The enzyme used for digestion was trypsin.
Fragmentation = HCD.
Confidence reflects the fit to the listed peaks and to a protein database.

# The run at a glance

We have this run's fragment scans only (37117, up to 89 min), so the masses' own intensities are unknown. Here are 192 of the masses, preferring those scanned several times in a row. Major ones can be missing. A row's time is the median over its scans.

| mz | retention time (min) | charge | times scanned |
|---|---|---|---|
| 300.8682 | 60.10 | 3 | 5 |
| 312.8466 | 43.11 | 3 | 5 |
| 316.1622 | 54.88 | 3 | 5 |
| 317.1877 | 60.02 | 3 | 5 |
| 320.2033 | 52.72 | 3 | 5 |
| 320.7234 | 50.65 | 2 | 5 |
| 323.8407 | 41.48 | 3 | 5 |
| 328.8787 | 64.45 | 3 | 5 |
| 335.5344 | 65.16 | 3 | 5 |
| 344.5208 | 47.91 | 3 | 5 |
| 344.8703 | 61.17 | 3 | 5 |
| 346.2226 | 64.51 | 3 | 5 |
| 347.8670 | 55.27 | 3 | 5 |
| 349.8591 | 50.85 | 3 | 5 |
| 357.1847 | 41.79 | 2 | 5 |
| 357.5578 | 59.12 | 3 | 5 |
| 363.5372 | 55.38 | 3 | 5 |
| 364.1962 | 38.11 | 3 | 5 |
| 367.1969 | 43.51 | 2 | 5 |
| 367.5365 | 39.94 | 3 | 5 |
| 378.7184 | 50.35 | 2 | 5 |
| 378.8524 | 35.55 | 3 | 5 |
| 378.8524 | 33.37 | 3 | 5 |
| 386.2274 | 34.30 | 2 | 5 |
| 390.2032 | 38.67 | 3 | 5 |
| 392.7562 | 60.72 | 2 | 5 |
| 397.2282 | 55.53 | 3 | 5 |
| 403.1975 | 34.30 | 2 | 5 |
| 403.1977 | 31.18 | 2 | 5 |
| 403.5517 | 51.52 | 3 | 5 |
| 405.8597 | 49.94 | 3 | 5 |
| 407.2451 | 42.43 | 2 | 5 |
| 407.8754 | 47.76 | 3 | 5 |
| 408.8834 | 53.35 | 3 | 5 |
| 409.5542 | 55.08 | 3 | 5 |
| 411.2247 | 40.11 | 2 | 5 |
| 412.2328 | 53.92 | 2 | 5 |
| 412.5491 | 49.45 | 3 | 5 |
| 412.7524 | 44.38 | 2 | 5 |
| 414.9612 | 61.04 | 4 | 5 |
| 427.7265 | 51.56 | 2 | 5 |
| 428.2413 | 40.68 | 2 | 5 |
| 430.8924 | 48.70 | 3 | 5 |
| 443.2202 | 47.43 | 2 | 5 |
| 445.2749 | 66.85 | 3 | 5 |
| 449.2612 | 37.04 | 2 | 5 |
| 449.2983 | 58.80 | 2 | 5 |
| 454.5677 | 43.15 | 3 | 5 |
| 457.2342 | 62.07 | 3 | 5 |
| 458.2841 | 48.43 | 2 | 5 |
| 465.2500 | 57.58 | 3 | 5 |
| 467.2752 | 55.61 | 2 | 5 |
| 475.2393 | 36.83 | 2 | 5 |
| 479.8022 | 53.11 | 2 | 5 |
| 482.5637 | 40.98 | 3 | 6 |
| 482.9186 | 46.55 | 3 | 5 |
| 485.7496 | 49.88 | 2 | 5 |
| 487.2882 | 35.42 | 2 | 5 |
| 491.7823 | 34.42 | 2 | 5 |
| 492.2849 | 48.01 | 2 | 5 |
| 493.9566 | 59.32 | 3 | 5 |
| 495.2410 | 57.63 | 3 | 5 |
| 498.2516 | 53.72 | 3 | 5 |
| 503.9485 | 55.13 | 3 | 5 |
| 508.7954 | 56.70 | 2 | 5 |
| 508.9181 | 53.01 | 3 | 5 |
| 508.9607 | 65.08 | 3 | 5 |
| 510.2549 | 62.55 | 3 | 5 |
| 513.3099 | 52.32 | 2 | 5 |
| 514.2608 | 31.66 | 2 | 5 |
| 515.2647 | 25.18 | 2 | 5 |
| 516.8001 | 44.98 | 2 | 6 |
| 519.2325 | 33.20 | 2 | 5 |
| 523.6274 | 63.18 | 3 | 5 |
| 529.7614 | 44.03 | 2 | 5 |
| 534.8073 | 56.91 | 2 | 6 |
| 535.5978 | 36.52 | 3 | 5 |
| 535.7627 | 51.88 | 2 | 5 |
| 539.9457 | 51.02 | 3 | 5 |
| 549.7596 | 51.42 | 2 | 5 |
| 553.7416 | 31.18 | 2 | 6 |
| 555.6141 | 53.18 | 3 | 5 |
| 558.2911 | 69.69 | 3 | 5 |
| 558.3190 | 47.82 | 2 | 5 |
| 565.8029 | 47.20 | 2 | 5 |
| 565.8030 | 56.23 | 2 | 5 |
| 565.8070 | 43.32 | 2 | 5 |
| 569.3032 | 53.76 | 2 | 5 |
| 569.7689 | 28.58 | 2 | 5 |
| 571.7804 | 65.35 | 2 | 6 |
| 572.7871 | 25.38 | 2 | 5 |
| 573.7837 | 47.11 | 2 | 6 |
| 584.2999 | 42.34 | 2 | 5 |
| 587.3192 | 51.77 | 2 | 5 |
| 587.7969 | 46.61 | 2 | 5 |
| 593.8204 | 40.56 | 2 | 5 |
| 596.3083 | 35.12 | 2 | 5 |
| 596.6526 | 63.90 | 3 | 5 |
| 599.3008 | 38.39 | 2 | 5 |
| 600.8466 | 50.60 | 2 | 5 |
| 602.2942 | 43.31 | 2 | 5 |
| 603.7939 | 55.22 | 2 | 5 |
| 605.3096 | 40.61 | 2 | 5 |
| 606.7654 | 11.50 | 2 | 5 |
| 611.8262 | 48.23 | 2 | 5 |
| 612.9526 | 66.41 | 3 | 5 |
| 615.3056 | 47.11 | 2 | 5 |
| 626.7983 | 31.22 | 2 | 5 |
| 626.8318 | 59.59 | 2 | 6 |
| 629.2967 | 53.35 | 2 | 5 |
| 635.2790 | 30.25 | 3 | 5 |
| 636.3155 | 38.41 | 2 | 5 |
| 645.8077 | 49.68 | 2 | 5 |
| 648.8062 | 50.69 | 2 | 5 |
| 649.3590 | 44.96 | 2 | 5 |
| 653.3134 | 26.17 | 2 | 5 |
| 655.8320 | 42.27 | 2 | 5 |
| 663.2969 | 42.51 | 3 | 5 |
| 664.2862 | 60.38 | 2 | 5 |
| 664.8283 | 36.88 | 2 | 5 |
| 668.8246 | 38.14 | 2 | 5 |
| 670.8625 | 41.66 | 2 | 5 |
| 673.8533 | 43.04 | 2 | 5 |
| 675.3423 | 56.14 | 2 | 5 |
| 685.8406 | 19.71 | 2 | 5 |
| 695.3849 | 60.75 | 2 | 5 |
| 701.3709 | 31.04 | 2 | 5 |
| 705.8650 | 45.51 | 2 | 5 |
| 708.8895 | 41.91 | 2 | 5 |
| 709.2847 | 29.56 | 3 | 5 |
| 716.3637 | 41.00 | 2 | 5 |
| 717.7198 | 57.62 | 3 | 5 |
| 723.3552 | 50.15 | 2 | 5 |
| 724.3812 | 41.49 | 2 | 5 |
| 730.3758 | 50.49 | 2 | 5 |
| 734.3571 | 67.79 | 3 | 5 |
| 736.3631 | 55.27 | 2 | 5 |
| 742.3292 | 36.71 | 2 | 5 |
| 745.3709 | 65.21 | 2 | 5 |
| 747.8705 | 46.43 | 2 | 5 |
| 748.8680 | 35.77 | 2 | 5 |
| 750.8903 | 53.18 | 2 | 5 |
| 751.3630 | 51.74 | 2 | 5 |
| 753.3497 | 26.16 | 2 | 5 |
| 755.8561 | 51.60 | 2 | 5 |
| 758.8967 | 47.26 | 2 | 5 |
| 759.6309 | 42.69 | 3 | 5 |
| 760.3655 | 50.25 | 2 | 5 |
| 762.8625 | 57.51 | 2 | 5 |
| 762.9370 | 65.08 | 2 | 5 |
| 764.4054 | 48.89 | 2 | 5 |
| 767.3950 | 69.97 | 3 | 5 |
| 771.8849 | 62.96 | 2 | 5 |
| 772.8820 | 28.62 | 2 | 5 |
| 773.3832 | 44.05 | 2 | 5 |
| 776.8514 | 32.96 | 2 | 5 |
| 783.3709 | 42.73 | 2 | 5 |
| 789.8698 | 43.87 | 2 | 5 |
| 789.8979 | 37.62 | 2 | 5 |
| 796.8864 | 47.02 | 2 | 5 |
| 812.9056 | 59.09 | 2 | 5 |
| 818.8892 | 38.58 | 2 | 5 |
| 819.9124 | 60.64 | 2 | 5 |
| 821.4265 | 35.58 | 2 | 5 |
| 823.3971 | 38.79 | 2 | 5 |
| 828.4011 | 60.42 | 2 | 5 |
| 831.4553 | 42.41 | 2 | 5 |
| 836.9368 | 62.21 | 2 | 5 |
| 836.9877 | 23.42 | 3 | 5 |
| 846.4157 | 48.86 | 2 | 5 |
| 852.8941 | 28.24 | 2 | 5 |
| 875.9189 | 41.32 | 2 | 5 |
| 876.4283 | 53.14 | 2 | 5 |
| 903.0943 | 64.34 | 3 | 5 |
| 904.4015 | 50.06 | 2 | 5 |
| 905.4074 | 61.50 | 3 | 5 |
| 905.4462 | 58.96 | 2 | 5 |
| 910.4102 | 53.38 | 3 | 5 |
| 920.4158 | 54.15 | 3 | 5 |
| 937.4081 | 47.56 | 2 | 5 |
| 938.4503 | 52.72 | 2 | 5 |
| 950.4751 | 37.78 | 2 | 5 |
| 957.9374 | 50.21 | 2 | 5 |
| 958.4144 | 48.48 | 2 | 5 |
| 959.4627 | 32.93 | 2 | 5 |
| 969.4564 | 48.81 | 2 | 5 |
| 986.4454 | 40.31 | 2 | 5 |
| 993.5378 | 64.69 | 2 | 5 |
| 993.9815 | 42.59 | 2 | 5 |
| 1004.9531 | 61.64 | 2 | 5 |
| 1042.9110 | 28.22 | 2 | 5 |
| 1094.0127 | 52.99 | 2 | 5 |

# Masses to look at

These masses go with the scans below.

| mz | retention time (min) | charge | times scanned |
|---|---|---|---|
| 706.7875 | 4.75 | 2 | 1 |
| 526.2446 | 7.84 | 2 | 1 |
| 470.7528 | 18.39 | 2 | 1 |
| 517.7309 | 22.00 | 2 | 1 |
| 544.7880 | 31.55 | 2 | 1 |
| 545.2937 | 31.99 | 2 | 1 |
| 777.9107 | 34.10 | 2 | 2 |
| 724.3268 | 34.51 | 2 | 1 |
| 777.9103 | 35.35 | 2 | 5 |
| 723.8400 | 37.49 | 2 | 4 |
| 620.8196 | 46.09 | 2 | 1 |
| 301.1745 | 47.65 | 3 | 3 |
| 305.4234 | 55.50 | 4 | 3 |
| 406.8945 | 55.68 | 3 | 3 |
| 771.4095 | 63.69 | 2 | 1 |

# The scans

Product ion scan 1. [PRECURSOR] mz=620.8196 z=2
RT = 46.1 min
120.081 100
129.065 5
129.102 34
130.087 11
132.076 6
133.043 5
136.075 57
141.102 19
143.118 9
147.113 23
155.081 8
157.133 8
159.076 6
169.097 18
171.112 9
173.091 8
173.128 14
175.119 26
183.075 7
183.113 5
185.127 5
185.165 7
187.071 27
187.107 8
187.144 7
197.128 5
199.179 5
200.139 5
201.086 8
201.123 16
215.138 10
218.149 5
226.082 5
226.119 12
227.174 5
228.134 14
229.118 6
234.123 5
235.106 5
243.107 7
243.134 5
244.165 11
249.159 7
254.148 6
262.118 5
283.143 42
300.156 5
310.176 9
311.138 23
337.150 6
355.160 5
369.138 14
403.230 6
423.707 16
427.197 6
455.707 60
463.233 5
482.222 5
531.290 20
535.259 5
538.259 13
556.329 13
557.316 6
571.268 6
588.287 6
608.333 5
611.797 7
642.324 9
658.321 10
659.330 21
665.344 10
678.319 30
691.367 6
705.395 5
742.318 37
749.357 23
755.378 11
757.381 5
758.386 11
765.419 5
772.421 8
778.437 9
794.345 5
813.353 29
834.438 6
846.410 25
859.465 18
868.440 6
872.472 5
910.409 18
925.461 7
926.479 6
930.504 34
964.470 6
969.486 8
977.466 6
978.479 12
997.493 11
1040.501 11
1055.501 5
Best candidate: YFASLQGAGAGAK
Conf.: 99%
Annotated peaks: F immonium at 120.081, Y immonium at 136.075, a2 at 283.143, y11 at 930.504, y1-H2O at 129.102, b7-H2O at 749.357, y1 at 147.113, b2 at 311.138, y7 at 531.290, y10 at 859.465, y2-NH3 at 201.123, y1-NH3 at 130.087, y8-NH3 at 642.324, y9 at 772.421, y5 at 403.230, y2 at 218.149, y2-H2O at 200.139

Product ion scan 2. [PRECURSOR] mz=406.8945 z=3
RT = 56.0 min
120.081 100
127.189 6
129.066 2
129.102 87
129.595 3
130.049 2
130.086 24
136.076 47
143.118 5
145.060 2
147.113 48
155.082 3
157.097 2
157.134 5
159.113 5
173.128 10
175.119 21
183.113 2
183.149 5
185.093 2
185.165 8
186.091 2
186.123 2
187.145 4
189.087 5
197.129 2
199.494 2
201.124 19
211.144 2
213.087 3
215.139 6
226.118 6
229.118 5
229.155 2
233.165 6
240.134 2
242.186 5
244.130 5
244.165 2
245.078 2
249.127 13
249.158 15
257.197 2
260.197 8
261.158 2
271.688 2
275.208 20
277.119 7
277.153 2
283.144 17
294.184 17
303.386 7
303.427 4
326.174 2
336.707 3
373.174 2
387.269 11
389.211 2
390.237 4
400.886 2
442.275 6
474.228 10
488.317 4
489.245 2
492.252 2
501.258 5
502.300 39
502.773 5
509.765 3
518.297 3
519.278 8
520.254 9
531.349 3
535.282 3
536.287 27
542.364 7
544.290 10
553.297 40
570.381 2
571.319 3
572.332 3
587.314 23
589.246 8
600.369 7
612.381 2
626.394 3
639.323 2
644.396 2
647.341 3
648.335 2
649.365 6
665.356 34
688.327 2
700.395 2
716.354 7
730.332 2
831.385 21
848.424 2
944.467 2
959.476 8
Best candidate: ITRTDIEDKK
Conf.: 99%
Annotated peaks: y1-H2O at 129.102, y1 at 147.113, y9²⁺ at 553.297, y1-NH3 at 130.086, b5 at 587.314, y2 at 275.208, y9-H2O²⁺ at 544.290, internal TRTD at 474.228, y4 at 519.278, b2 at 215.139, y8²⁺ at 502.773, a2 at 187.145, y3 at 390.237, y2-NH3²⁺ at 129.595, b6 at 700.395, internal EDK at 373.174, b2-H2O at 197.129, p-H2O³⁺ at 400.886, y2-H2O at 257.197, b3²⁺ at 186.123, b8 at 944.467

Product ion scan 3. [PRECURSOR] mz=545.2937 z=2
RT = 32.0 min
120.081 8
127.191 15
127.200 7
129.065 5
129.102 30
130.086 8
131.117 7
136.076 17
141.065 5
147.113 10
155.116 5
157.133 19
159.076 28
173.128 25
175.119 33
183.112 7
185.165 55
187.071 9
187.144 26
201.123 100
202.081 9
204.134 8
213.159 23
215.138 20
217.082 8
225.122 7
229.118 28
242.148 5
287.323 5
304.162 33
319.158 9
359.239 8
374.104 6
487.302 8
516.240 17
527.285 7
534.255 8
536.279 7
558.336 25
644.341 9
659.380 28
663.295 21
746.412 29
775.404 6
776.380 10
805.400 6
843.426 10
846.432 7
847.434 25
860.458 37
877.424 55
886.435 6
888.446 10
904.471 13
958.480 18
Best candidate: DLNSTAQALR selected as M+1
Conf.: 99%
Annotated peaks: a2 at 201.123, y8 at 860.458, y1 at 175.119, y7 at 746.412, b2 at 229.118, y6 at 659.380, y5 at 558.336, y8-NH3 at 843.426, y3 at 359.239, y4 at 487.302, p-NH3²⁺ at 536.279

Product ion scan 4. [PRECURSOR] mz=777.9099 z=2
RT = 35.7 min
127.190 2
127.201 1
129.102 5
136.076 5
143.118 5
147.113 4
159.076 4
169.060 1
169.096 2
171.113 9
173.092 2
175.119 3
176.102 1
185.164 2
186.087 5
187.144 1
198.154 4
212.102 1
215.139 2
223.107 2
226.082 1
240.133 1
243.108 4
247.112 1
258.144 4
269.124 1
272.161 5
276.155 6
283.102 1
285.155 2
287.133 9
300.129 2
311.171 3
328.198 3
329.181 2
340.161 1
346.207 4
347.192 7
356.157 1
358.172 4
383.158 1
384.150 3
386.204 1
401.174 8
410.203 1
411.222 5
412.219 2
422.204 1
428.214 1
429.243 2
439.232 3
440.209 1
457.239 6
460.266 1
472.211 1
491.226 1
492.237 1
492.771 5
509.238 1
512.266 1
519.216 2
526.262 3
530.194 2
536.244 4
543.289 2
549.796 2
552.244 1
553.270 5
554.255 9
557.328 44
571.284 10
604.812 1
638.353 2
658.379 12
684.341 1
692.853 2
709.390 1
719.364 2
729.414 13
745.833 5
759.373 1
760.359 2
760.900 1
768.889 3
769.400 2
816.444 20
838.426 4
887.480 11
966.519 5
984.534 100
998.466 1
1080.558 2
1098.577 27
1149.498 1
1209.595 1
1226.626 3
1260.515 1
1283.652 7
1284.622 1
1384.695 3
Best candidate: VATGQNPASATPLAEK
Conf.: 99%
Annotated peaks: y10 at 984.534, y5 at 557.328, y11 at 1098.577, y8 at 816.444, y7 at 729.414, y6 at 658.379, y9 at 887.480, b6 at 571.284, b6-NH3 at 554.255, internal TGQ at 287.133, b2 at 171.113, internal TGQN at 401.174, y3 at 347.192, y13 at 1283.652, b5 at 457.239, y2 at 276.155, y10-H2O at 966.519, y10²⁺ at 492.771, a2 at 143.118, b3 at 272.161, b6-H2O at 553.270, internal PLAE at 411.222, internal GQ at 186.087, y1-H2O at 129.102, y1 at 147.113, y2-H2O at 258.144, internal TG at 159.076, internal ATGQ at 358.172, internal QN at 243.108, y14 at 1384.695, y12 at 1226.626, b4-H2O at 311.171, b5-H2O at 439.232, y11-H2O at 1080.558, internal AT at 173.092, internal PA at 169.096, y11²⁺ at 549.796, a5 at 429.243, p-NH3²⁺ at 769.400, internal GQN at 300.129, b4 at 329.181, a6 at 543.289, y14²⁺ at 692.853, y15-H2O²⁺ at 719.364, internal PASAT at 428.214, internal QNP at 340.161, y12-H2O²⁺ at 604.812, b5-NH3 at 440.209, internal NP at 212.102, y12-NH3 at 1209.595, internal TGQ-H2O at 269.124, y14-NH3²⁺ at 684.341

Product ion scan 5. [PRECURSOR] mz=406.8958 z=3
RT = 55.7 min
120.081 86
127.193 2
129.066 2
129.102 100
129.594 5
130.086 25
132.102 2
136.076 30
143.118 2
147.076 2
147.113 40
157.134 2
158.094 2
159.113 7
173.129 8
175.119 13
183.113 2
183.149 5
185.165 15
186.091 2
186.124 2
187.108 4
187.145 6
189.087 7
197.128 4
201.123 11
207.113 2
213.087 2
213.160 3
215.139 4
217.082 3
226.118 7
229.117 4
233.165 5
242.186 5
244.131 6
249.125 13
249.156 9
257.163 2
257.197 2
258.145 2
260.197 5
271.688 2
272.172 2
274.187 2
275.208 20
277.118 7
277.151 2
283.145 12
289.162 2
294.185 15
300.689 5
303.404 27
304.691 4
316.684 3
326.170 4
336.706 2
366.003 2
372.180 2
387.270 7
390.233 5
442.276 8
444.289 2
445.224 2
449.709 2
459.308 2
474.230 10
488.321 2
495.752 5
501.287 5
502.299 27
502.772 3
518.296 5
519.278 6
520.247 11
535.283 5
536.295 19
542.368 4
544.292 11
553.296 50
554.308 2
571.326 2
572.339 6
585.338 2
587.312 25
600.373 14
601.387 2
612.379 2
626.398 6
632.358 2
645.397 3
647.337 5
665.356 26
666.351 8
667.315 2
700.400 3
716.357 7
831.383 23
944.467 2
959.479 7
Same precursor as scan 2 and at about the same time. Recurring here: scan 2's b6, b8, y1, y2, y3, y4, y8²⁺ and y9²⁺.
Best candidate: ITRTDIEDKK
Conf.: 99%
Annotated peaks: y1-H2O at 129.102, y9²⁺ at 553.296, y1 at 147.113, b5 at 587.312, y1-NH3 at 130.086, y2 at 275.208, y9-H2O²⁺ at 544.292, internal TRTD at 474.230, y4 at 519.278, a2 at 187.145, y2-NH3²⁺ at 129.594, y3 at 390.233, b2 at 215.139, b2-H2O at 197.128, y3-NH3²⁺ at 187.108, b6 at 700.400, y8²⁺ at 502.772, y5²⁺ at 316.684, b3²⁺ at 186.124, y2-H2O at 257.197, b8 at 944.467, y5 at 632.358

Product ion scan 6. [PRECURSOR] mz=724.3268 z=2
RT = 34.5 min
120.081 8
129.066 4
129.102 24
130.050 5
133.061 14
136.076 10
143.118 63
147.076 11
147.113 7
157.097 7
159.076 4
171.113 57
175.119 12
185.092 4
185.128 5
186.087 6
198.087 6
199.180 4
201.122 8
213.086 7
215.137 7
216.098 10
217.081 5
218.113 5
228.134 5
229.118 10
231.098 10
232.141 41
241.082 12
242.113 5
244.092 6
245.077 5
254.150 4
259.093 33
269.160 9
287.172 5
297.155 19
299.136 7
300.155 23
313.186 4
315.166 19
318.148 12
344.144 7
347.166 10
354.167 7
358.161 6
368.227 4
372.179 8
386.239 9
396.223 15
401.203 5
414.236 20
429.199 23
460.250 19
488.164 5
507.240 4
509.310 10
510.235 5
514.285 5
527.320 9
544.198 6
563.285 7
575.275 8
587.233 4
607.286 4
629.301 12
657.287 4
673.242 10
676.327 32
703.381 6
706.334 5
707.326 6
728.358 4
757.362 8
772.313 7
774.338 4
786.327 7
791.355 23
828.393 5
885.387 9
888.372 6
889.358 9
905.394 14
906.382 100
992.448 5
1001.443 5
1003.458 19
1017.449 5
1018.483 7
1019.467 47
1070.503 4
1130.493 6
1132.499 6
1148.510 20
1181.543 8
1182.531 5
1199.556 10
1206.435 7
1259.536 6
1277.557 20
Best candidate: AVEELN[Deamidated]DTDLDGR
Conf.: 99%
Annotated peaks: y8 at 906.382, a2 at 143.118, b2 at 171.113, y9 at 1019.467, y2 at 232.141, internal EE at 259.093, y6 at 676.327, b4 at 429.199, b3 at 300.155, y7 at 791.355, y11 at 1277.557, y10 at 1148.510, y4 at 460.250, internal EE-H2O at 241.082, y1 at 175.119, y3 at 347.166, internal EE-CO at 231.098, internal VE at 229.118, y8-NH3 at 889.358, internal VE-CO at 201.122, internal EEL at 372.179, y5 at 575.275, internal EEL-H2O at 354.167, internal LN[Deamidated]D at 344.144, y10-H2O at 1130.493, y11-H2O at 1259.536, internal VEE at 358.161, y8-H2O at 888.372, y9-H2O at 1001.443, y9²⁺ at 510.235, a4 at 401.203, internal DT at 217.081, y7-NH3 at 774.338

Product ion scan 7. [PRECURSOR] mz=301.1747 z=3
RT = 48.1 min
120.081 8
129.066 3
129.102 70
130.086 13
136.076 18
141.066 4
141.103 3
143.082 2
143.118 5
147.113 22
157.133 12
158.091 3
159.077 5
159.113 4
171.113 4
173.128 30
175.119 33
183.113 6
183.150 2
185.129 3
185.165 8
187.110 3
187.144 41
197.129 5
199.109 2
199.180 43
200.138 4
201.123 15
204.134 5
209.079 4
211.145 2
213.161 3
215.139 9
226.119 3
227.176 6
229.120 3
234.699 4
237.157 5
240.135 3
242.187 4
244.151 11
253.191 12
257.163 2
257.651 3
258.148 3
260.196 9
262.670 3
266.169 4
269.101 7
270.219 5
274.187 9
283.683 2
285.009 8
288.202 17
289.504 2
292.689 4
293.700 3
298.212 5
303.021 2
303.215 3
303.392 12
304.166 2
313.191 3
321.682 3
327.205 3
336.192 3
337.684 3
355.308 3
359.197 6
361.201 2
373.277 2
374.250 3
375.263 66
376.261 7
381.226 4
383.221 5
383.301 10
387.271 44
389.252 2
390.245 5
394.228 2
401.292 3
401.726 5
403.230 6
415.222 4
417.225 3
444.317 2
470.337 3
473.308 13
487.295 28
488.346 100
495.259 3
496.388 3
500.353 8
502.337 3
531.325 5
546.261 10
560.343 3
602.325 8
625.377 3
Best candidate: VSLDPSKR
Conf.: 90%
Annotated peaks: y1 at 175.119, y4 at 487.295, y4²⁺ at 244.151, y5 at 602.325, y7²⁺ at 401.726, y3 at 390.245, b4 at 415.222, a2 at 159.113, y1-NH3 at 158.091, b2 at 187.110, y2 at 303.215

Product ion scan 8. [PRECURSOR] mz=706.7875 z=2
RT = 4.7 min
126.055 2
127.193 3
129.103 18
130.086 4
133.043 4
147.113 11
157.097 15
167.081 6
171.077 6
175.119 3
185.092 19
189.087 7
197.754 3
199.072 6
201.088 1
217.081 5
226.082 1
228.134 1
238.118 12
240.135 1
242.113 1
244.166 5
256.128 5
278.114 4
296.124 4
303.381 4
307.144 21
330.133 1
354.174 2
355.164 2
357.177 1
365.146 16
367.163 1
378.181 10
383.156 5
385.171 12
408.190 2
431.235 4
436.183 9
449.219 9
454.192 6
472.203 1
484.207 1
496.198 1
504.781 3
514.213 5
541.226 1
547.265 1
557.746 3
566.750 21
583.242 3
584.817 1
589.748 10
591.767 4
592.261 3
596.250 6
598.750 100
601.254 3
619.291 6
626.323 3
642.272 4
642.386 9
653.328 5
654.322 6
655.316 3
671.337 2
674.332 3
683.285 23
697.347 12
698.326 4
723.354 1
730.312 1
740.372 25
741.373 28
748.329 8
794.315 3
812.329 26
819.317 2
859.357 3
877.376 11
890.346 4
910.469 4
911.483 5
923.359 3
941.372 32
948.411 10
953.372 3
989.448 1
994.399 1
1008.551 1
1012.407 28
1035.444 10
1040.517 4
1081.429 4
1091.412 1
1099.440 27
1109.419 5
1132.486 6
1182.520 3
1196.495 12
Best candidate: ESPSAEESM[Oxidation]AAC[Carbamidomethyl]K
Conf.: 99%
Annotated peaks: y11²⁺ at 598.750, y8 at 941.372, y9 at 1012.407, y10 at 1099.440, y7 at 812.329, y6 at 683.285, y11-CH4SO²⁺ at 566.750, y2 at 307.144, internal SP at 185.092, y1-H2O at 129.103, internal SP-CO at 157.097, internal PSA-H2O at 238.118, internal PSAE at 385.171, y11 at 1196.495, y1 at 147.113, y8-CH4SO at 877.376, y3 at 378.181, y11-H2O²⁺ at 589.748, y10-CH4SO at 1035.444, y9-CH4SO at 948.411, y4 at 449.219, y7-CH4SO at 748.329, a2 at 189.087, b2-H2O at 199.072, y5 at 596.250, y6-CH4SO at 619.291, internal SP-H2O at 167.081, b5-H2O at 454.192, b2 at 217.081, internal PSA at 256.128, b4-H2O at 383.156, internal PSAEE at 514.213, y12²⁺ at 642.272, b3-H2O at 296.124, y10-H2O at 1081.429, y1-NH3 at 130.086, C(cam) immonium at 133.043, y8-H2O at 923.359, y7-H2O at 794.315, b6-H2O at 583.242, y9-H2O at 994.399, internal AE at 201.088, internal AEE at 330.133, b5 at 472.203

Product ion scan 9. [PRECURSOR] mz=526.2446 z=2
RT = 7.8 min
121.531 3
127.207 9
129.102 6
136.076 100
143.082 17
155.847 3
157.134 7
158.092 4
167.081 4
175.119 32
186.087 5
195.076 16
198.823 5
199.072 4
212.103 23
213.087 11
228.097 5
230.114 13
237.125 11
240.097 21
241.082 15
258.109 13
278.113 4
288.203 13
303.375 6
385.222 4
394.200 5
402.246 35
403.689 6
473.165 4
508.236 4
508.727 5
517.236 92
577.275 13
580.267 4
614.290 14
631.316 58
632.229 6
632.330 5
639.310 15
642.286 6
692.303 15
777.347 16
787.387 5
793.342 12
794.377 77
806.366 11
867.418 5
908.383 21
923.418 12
Best candidate: QEYNDNLR
Conf.: 99%
Annotated peaks: Y immonium at 136.076, p-H2O²⁺ at 517.236, y6 at 794.377, y5 at 631.316, y3 at 402.246, y1 at 175.119, b2-H2O at 240.097, y6-NH3 at 777.347, b2-NH3 at 241.082, y5-NH3 at 614.290, b2 at 258.109, y2 at 288.203, a2 at 230.114, y7 at 923.418, b5-H2O at 632.229, internal YN at 278.113, y3-NH3 at 385.222, y1-NH3 at 158.092

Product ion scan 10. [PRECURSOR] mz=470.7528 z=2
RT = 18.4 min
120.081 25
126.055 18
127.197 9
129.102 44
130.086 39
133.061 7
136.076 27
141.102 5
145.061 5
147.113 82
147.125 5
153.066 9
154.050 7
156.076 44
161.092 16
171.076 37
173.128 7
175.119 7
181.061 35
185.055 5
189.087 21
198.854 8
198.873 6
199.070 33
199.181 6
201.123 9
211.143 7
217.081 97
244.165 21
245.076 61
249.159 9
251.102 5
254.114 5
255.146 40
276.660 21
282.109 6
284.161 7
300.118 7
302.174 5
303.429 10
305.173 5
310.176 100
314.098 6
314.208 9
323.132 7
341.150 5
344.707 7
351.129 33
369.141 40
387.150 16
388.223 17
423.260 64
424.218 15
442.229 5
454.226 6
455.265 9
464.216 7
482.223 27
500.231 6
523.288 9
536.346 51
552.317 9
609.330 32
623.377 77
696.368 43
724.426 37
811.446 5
Best candidate: DTTSLLYK
Conf.: 90%
Annotated peaks: y2 at 310.176, b2 at 217.081, y1 at 147.113, y5 at 623.377, y3 at 423.260, y4 at 536.346, y1-H2O at 129.102, y1-NH3 at 130.086, y6 at 724.426, b2-H2O at 199.070, Y immonium at 136.076, a2 at 189.087, b4-H2O at 387.150, internal SL at 201.123, internal SLL at 314.208, internal SL-CO at 173.128, b3-H2O at 300.118, b5-H2O at 500.231

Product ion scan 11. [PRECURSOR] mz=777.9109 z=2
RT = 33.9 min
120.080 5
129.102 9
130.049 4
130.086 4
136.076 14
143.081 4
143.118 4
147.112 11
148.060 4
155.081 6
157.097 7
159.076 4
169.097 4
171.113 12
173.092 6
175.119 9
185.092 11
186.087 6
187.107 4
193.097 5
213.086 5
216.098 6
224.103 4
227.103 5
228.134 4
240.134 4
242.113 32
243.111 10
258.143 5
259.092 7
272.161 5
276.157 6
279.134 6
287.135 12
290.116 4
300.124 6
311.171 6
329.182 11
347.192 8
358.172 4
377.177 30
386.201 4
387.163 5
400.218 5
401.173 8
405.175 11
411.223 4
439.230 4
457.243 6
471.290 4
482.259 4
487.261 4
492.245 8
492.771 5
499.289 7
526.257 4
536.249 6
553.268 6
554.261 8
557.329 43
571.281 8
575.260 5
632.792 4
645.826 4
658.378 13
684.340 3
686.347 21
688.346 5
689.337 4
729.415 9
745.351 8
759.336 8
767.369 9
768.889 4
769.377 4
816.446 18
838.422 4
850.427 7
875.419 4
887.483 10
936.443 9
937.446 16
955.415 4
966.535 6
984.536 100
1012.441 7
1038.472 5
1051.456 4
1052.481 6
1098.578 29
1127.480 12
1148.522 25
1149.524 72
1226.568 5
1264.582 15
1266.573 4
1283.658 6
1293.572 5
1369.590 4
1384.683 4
The same precursor as scan 4, but 2 min earlier. Recurring here: that scan's y6, y7, y8, y9, y10, y10²⁺, y11 and y13.
Best candidate: VATGQNPASATPLAEK
Conf.: 99%
Annotated peaks: y10 at 984.536, y5 at 557.329, y11 at 1098.578, y8 at 816.446, y6 at 658.378, internal TGQ at 287.135, b2 at 171.113, b4 at 329.182, y1 at 147.112, y9 at 887.483, y7 at 729.415, y1-H2O at 129.102, b6 at 571.281, b6-NH3 at 554.261, y3 at 347.192, b6-H2O at 553.268, y13 at 1283.658, b5 at 457.243, y2 at 276.157, b4-H2O at 311.171, y10²⁺ at 492.771, y2-H2O at 258.143, y8-NH3²⁺ at 400.218, b3 at 272.161, a2 at 143.118, internal ATGQ at 358.172, y1-NH3 at 130.086, internal PLAE at 411.223, b5-H2O at 439.230, y14-NH3²⁺ at 684.340
Probably mixed in: SPGYPDSYPPDTTR [z=2] - y1 at 175.119, b2 at 185.092, b3 at 242.113, b4 at 405.175, y4 at 492.245, y6 at 686.347, y8 at 936.443, y10 at 1148.522

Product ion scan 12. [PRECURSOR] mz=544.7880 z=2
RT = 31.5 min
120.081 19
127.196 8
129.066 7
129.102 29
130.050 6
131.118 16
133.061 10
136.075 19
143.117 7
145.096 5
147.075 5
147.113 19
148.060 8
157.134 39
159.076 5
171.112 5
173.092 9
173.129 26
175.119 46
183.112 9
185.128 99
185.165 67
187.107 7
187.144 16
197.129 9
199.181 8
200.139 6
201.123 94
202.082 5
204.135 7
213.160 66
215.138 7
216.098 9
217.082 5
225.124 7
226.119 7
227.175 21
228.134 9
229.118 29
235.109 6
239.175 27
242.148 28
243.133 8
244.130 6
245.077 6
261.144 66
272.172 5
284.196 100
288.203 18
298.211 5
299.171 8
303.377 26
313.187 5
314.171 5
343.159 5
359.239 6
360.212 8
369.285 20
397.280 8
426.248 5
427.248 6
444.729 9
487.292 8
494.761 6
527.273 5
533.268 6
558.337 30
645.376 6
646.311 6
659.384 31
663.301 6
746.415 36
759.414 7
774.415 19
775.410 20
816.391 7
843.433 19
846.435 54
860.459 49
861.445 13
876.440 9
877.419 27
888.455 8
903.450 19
Best candidate: DLNSTAQALR
Conf.: 99%
Annotated peaks: a2 at 201.123, y8 at 860.459, y1 at 175.119, y7 at 746.415, y6 at 659.384, y5 at 558.337, b2 at 229.118, y8-NH3 at 843.433, y2 at 288.203, y4 at 487.292, y3 at 359.239, b3 at 343.159, internal QAL at 313.187

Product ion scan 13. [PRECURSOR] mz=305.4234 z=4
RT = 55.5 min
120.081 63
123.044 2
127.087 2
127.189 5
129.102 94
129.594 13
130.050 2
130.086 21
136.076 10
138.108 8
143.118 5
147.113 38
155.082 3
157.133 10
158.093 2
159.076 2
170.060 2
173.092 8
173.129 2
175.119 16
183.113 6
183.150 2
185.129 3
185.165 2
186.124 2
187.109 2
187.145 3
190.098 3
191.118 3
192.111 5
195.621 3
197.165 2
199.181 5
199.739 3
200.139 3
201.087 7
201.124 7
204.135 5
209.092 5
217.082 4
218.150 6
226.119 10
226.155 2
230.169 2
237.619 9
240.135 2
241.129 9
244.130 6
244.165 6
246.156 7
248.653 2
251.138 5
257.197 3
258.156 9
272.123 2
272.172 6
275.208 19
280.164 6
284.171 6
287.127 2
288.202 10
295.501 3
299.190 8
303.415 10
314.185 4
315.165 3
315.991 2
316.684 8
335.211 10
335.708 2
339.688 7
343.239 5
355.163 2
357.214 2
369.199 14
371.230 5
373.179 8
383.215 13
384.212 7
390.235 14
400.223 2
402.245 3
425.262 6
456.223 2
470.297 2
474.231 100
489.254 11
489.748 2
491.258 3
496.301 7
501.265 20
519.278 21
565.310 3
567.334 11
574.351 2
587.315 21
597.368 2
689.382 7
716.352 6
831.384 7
Same neutral mass as scan 5, in a different charge state and at about the same time. Recurring here: scan 5's b3²⁺, b5, y1, y2, y3, y4 and y5²⁺.
Best candidate: ITRTDIEDKK
Conf.: 99%
Annotated peaks: internal TRTD at 474.231, y1-H2O at 129.102, y1 at 147.113, y1-NH3 at 130.086, y4 at 519.278, b5 at 587.315, y4-H2O at 501.265, y2 at 275.208, y3 at 390.235, y9³⁺ at 369.199, y2-NH3²⁺ at 129.594, y5²⁺ at 316.684, y2²⁺ at 138.108, y4-H2O²⁺ at 251.138, y3²⁺ at 195.621, a2 at 187.145, y2-H2O at 257.197, b3²⁺ at 186.124, y3-NH3²⁺ at 187.109

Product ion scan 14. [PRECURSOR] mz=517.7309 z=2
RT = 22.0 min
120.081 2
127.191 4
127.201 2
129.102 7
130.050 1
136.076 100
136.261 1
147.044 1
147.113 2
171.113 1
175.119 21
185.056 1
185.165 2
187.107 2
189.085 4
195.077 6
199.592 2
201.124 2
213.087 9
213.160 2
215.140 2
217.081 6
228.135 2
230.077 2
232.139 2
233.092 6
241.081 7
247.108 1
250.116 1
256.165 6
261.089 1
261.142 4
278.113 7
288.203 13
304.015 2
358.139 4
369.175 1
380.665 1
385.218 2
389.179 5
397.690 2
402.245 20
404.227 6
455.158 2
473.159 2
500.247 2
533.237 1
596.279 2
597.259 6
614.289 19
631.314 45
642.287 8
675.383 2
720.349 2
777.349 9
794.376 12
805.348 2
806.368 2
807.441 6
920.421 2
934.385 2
Relative to scan 9, this peptide measures about 17.03 Da lighter. Shared peaks include scan 9's y1, y2, y3, y5 and y6. Shifted by that mass: scan 9's b2 to 241.081.
Best candidate: [Gln->pyro-Glu]-QEYNDNLR
Conf.: 95%
Annotated peaks: Y immonium at 136.076, y5 at 631.314, y1 at 175.119, y3 at 402.245, y5-NH3 at 614.289, y2 at 288.203, y6 at 794.376, y6-NH3 at 777.349, a2 at 213.087, internal YN at 278.113, b2 at 241.081, y6-NH3²⁺ at 389.179, y6²⁺ at 397.690, y3-NH3 at 385.218, internal NL at 228.135, y4-NH3 at 500.247, internal ND at 230.077, internal YN-CO at 250.116

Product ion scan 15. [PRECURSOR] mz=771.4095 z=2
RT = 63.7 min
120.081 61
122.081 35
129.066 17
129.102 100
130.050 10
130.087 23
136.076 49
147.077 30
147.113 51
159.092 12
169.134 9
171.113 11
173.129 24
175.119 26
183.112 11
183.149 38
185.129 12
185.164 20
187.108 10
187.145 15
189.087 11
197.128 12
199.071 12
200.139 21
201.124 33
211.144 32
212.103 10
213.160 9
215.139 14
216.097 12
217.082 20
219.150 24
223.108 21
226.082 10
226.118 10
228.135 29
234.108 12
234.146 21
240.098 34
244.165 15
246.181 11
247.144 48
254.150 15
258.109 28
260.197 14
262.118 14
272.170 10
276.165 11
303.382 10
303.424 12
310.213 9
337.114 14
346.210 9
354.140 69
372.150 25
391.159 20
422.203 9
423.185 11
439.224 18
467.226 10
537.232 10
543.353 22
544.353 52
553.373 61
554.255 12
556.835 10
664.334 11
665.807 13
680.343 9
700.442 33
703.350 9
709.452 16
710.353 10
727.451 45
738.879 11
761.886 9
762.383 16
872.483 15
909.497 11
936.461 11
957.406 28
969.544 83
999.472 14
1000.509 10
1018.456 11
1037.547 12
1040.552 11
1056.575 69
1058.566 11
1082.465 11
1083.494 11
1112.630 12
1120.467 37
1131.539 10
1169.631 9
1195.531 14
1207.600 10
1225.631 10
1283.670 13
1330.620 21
Best candidate: EQNISPGDFPPVLK selected as M+1
Conf.: 99%
Annotated peaks: y1-H2O at 129.102, y9 at 969.544, y10 at 1056.575, b3-H2O at 354.140, y5 at 553.373, F immonium at 120.081, y1 at 147.113, b2-H2O at 240.098, y6 at 700.442, b2 at 258.109, b3 at 372.150, y1-NH3 at 130.087, p-NH3²⁺ at 762.383, y8 at 872.483, y2 at 260.197, b5-H2O at 554.255, b4-H2O at 467.226, p-H2O²⁺ at 761.886, internal PVL at 310.213

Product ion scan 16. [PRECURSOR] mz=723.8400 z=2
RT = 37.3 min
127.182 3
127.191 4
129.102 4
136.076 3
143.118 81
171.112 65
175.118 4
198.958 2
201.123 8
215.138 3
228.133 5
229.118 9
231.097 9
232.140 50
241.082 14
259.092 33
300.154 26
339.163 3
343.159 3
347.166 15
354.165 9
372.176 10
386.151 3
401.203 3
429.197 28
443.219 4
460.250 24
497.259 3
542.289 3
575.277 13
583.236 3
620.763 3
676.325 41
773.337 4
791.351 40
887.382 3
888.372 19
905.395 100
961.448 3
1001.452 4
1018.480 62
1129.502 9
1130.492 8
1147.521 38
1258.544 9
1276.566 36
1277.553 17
Compared with scan 6, this peptide measures about 0.97 Da lighter. The peaks in common include scan 6's b4, y1, y2, y3, y4, y5, y6 and y7. Shifted by that mass: scan 6's y8 to 905.395, y9 to 1018.480, y10 to 1147.521, y11 to 1276.566.
Best candidate: AVEELNDTDLDGR
Conf.: 99%
Annotated peaks: y8 at 905.395, a2 at 143.118, b2 at 171.112, y9 at 1018.480, y2 at 232.140, y6 at 676.325, y7 at 791.351, y10 at 1147.521, y11 at 1276.566, internal EE at 259.092, b4 at 429.197, b3 at 300.154, y4 at 460.250, y8-NH3 at 888.372, y3 at 347.166, internal EE-H2O at 241.082, y5 at 575.277, internal EEL at 372.176, internal VE at 229.118, internal EEL-H2O at 354.165, y11-H2O at 1258.544, y10-H2O at 1129.502, internal EE-CO at 231.097, internal VE-CO at 201.123, y10-NH3 at 1130.492, internal LN at 228.133, y9-NH3 at 1001.452, y1 at 175.118, y7-H2O at 773.337, y4-NH3 at 443.219, internal LND at 343.159, y8-H2O at 887.382, a4 at 401.203

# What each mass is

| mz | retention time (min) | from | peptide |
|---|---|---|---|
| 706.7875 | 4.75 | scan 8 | ESPSAEESM[Oxidation]AAC[Carbamidomethyl]K |
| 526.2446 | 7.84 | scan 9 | QEYNDNLR |
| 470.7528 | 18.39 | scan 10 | DTTSLLYK |
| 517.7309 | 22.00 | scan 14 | [Gln->pyro-Glu]-QEYNDNLR |
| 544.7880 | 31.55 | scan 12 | DLNSTAQALR |
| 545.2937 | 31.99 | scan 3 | DLNSTAQALR selected as M+1 |
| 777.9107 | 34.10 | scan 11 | VATGQNPASATPLAEK |
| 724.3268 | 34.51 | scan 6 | AVEELN[Deamidated]DTDLDGR |
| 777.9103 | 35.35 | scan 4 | VATGQNPASATPLAEK |
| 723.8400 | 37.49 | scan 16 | AVEELNDTDLDGR |
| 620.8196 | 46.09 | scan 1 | YFASLQGAGAGAK |
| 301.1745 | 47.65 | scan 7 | VSLDPSKR |
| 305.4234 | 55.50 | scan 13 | ITRTDIEDKK |
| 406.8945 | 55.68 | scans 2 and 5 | ITRTDIEDKK |
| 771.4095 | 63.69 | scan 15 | EQNISPGDFPPVLK selected as M+1 |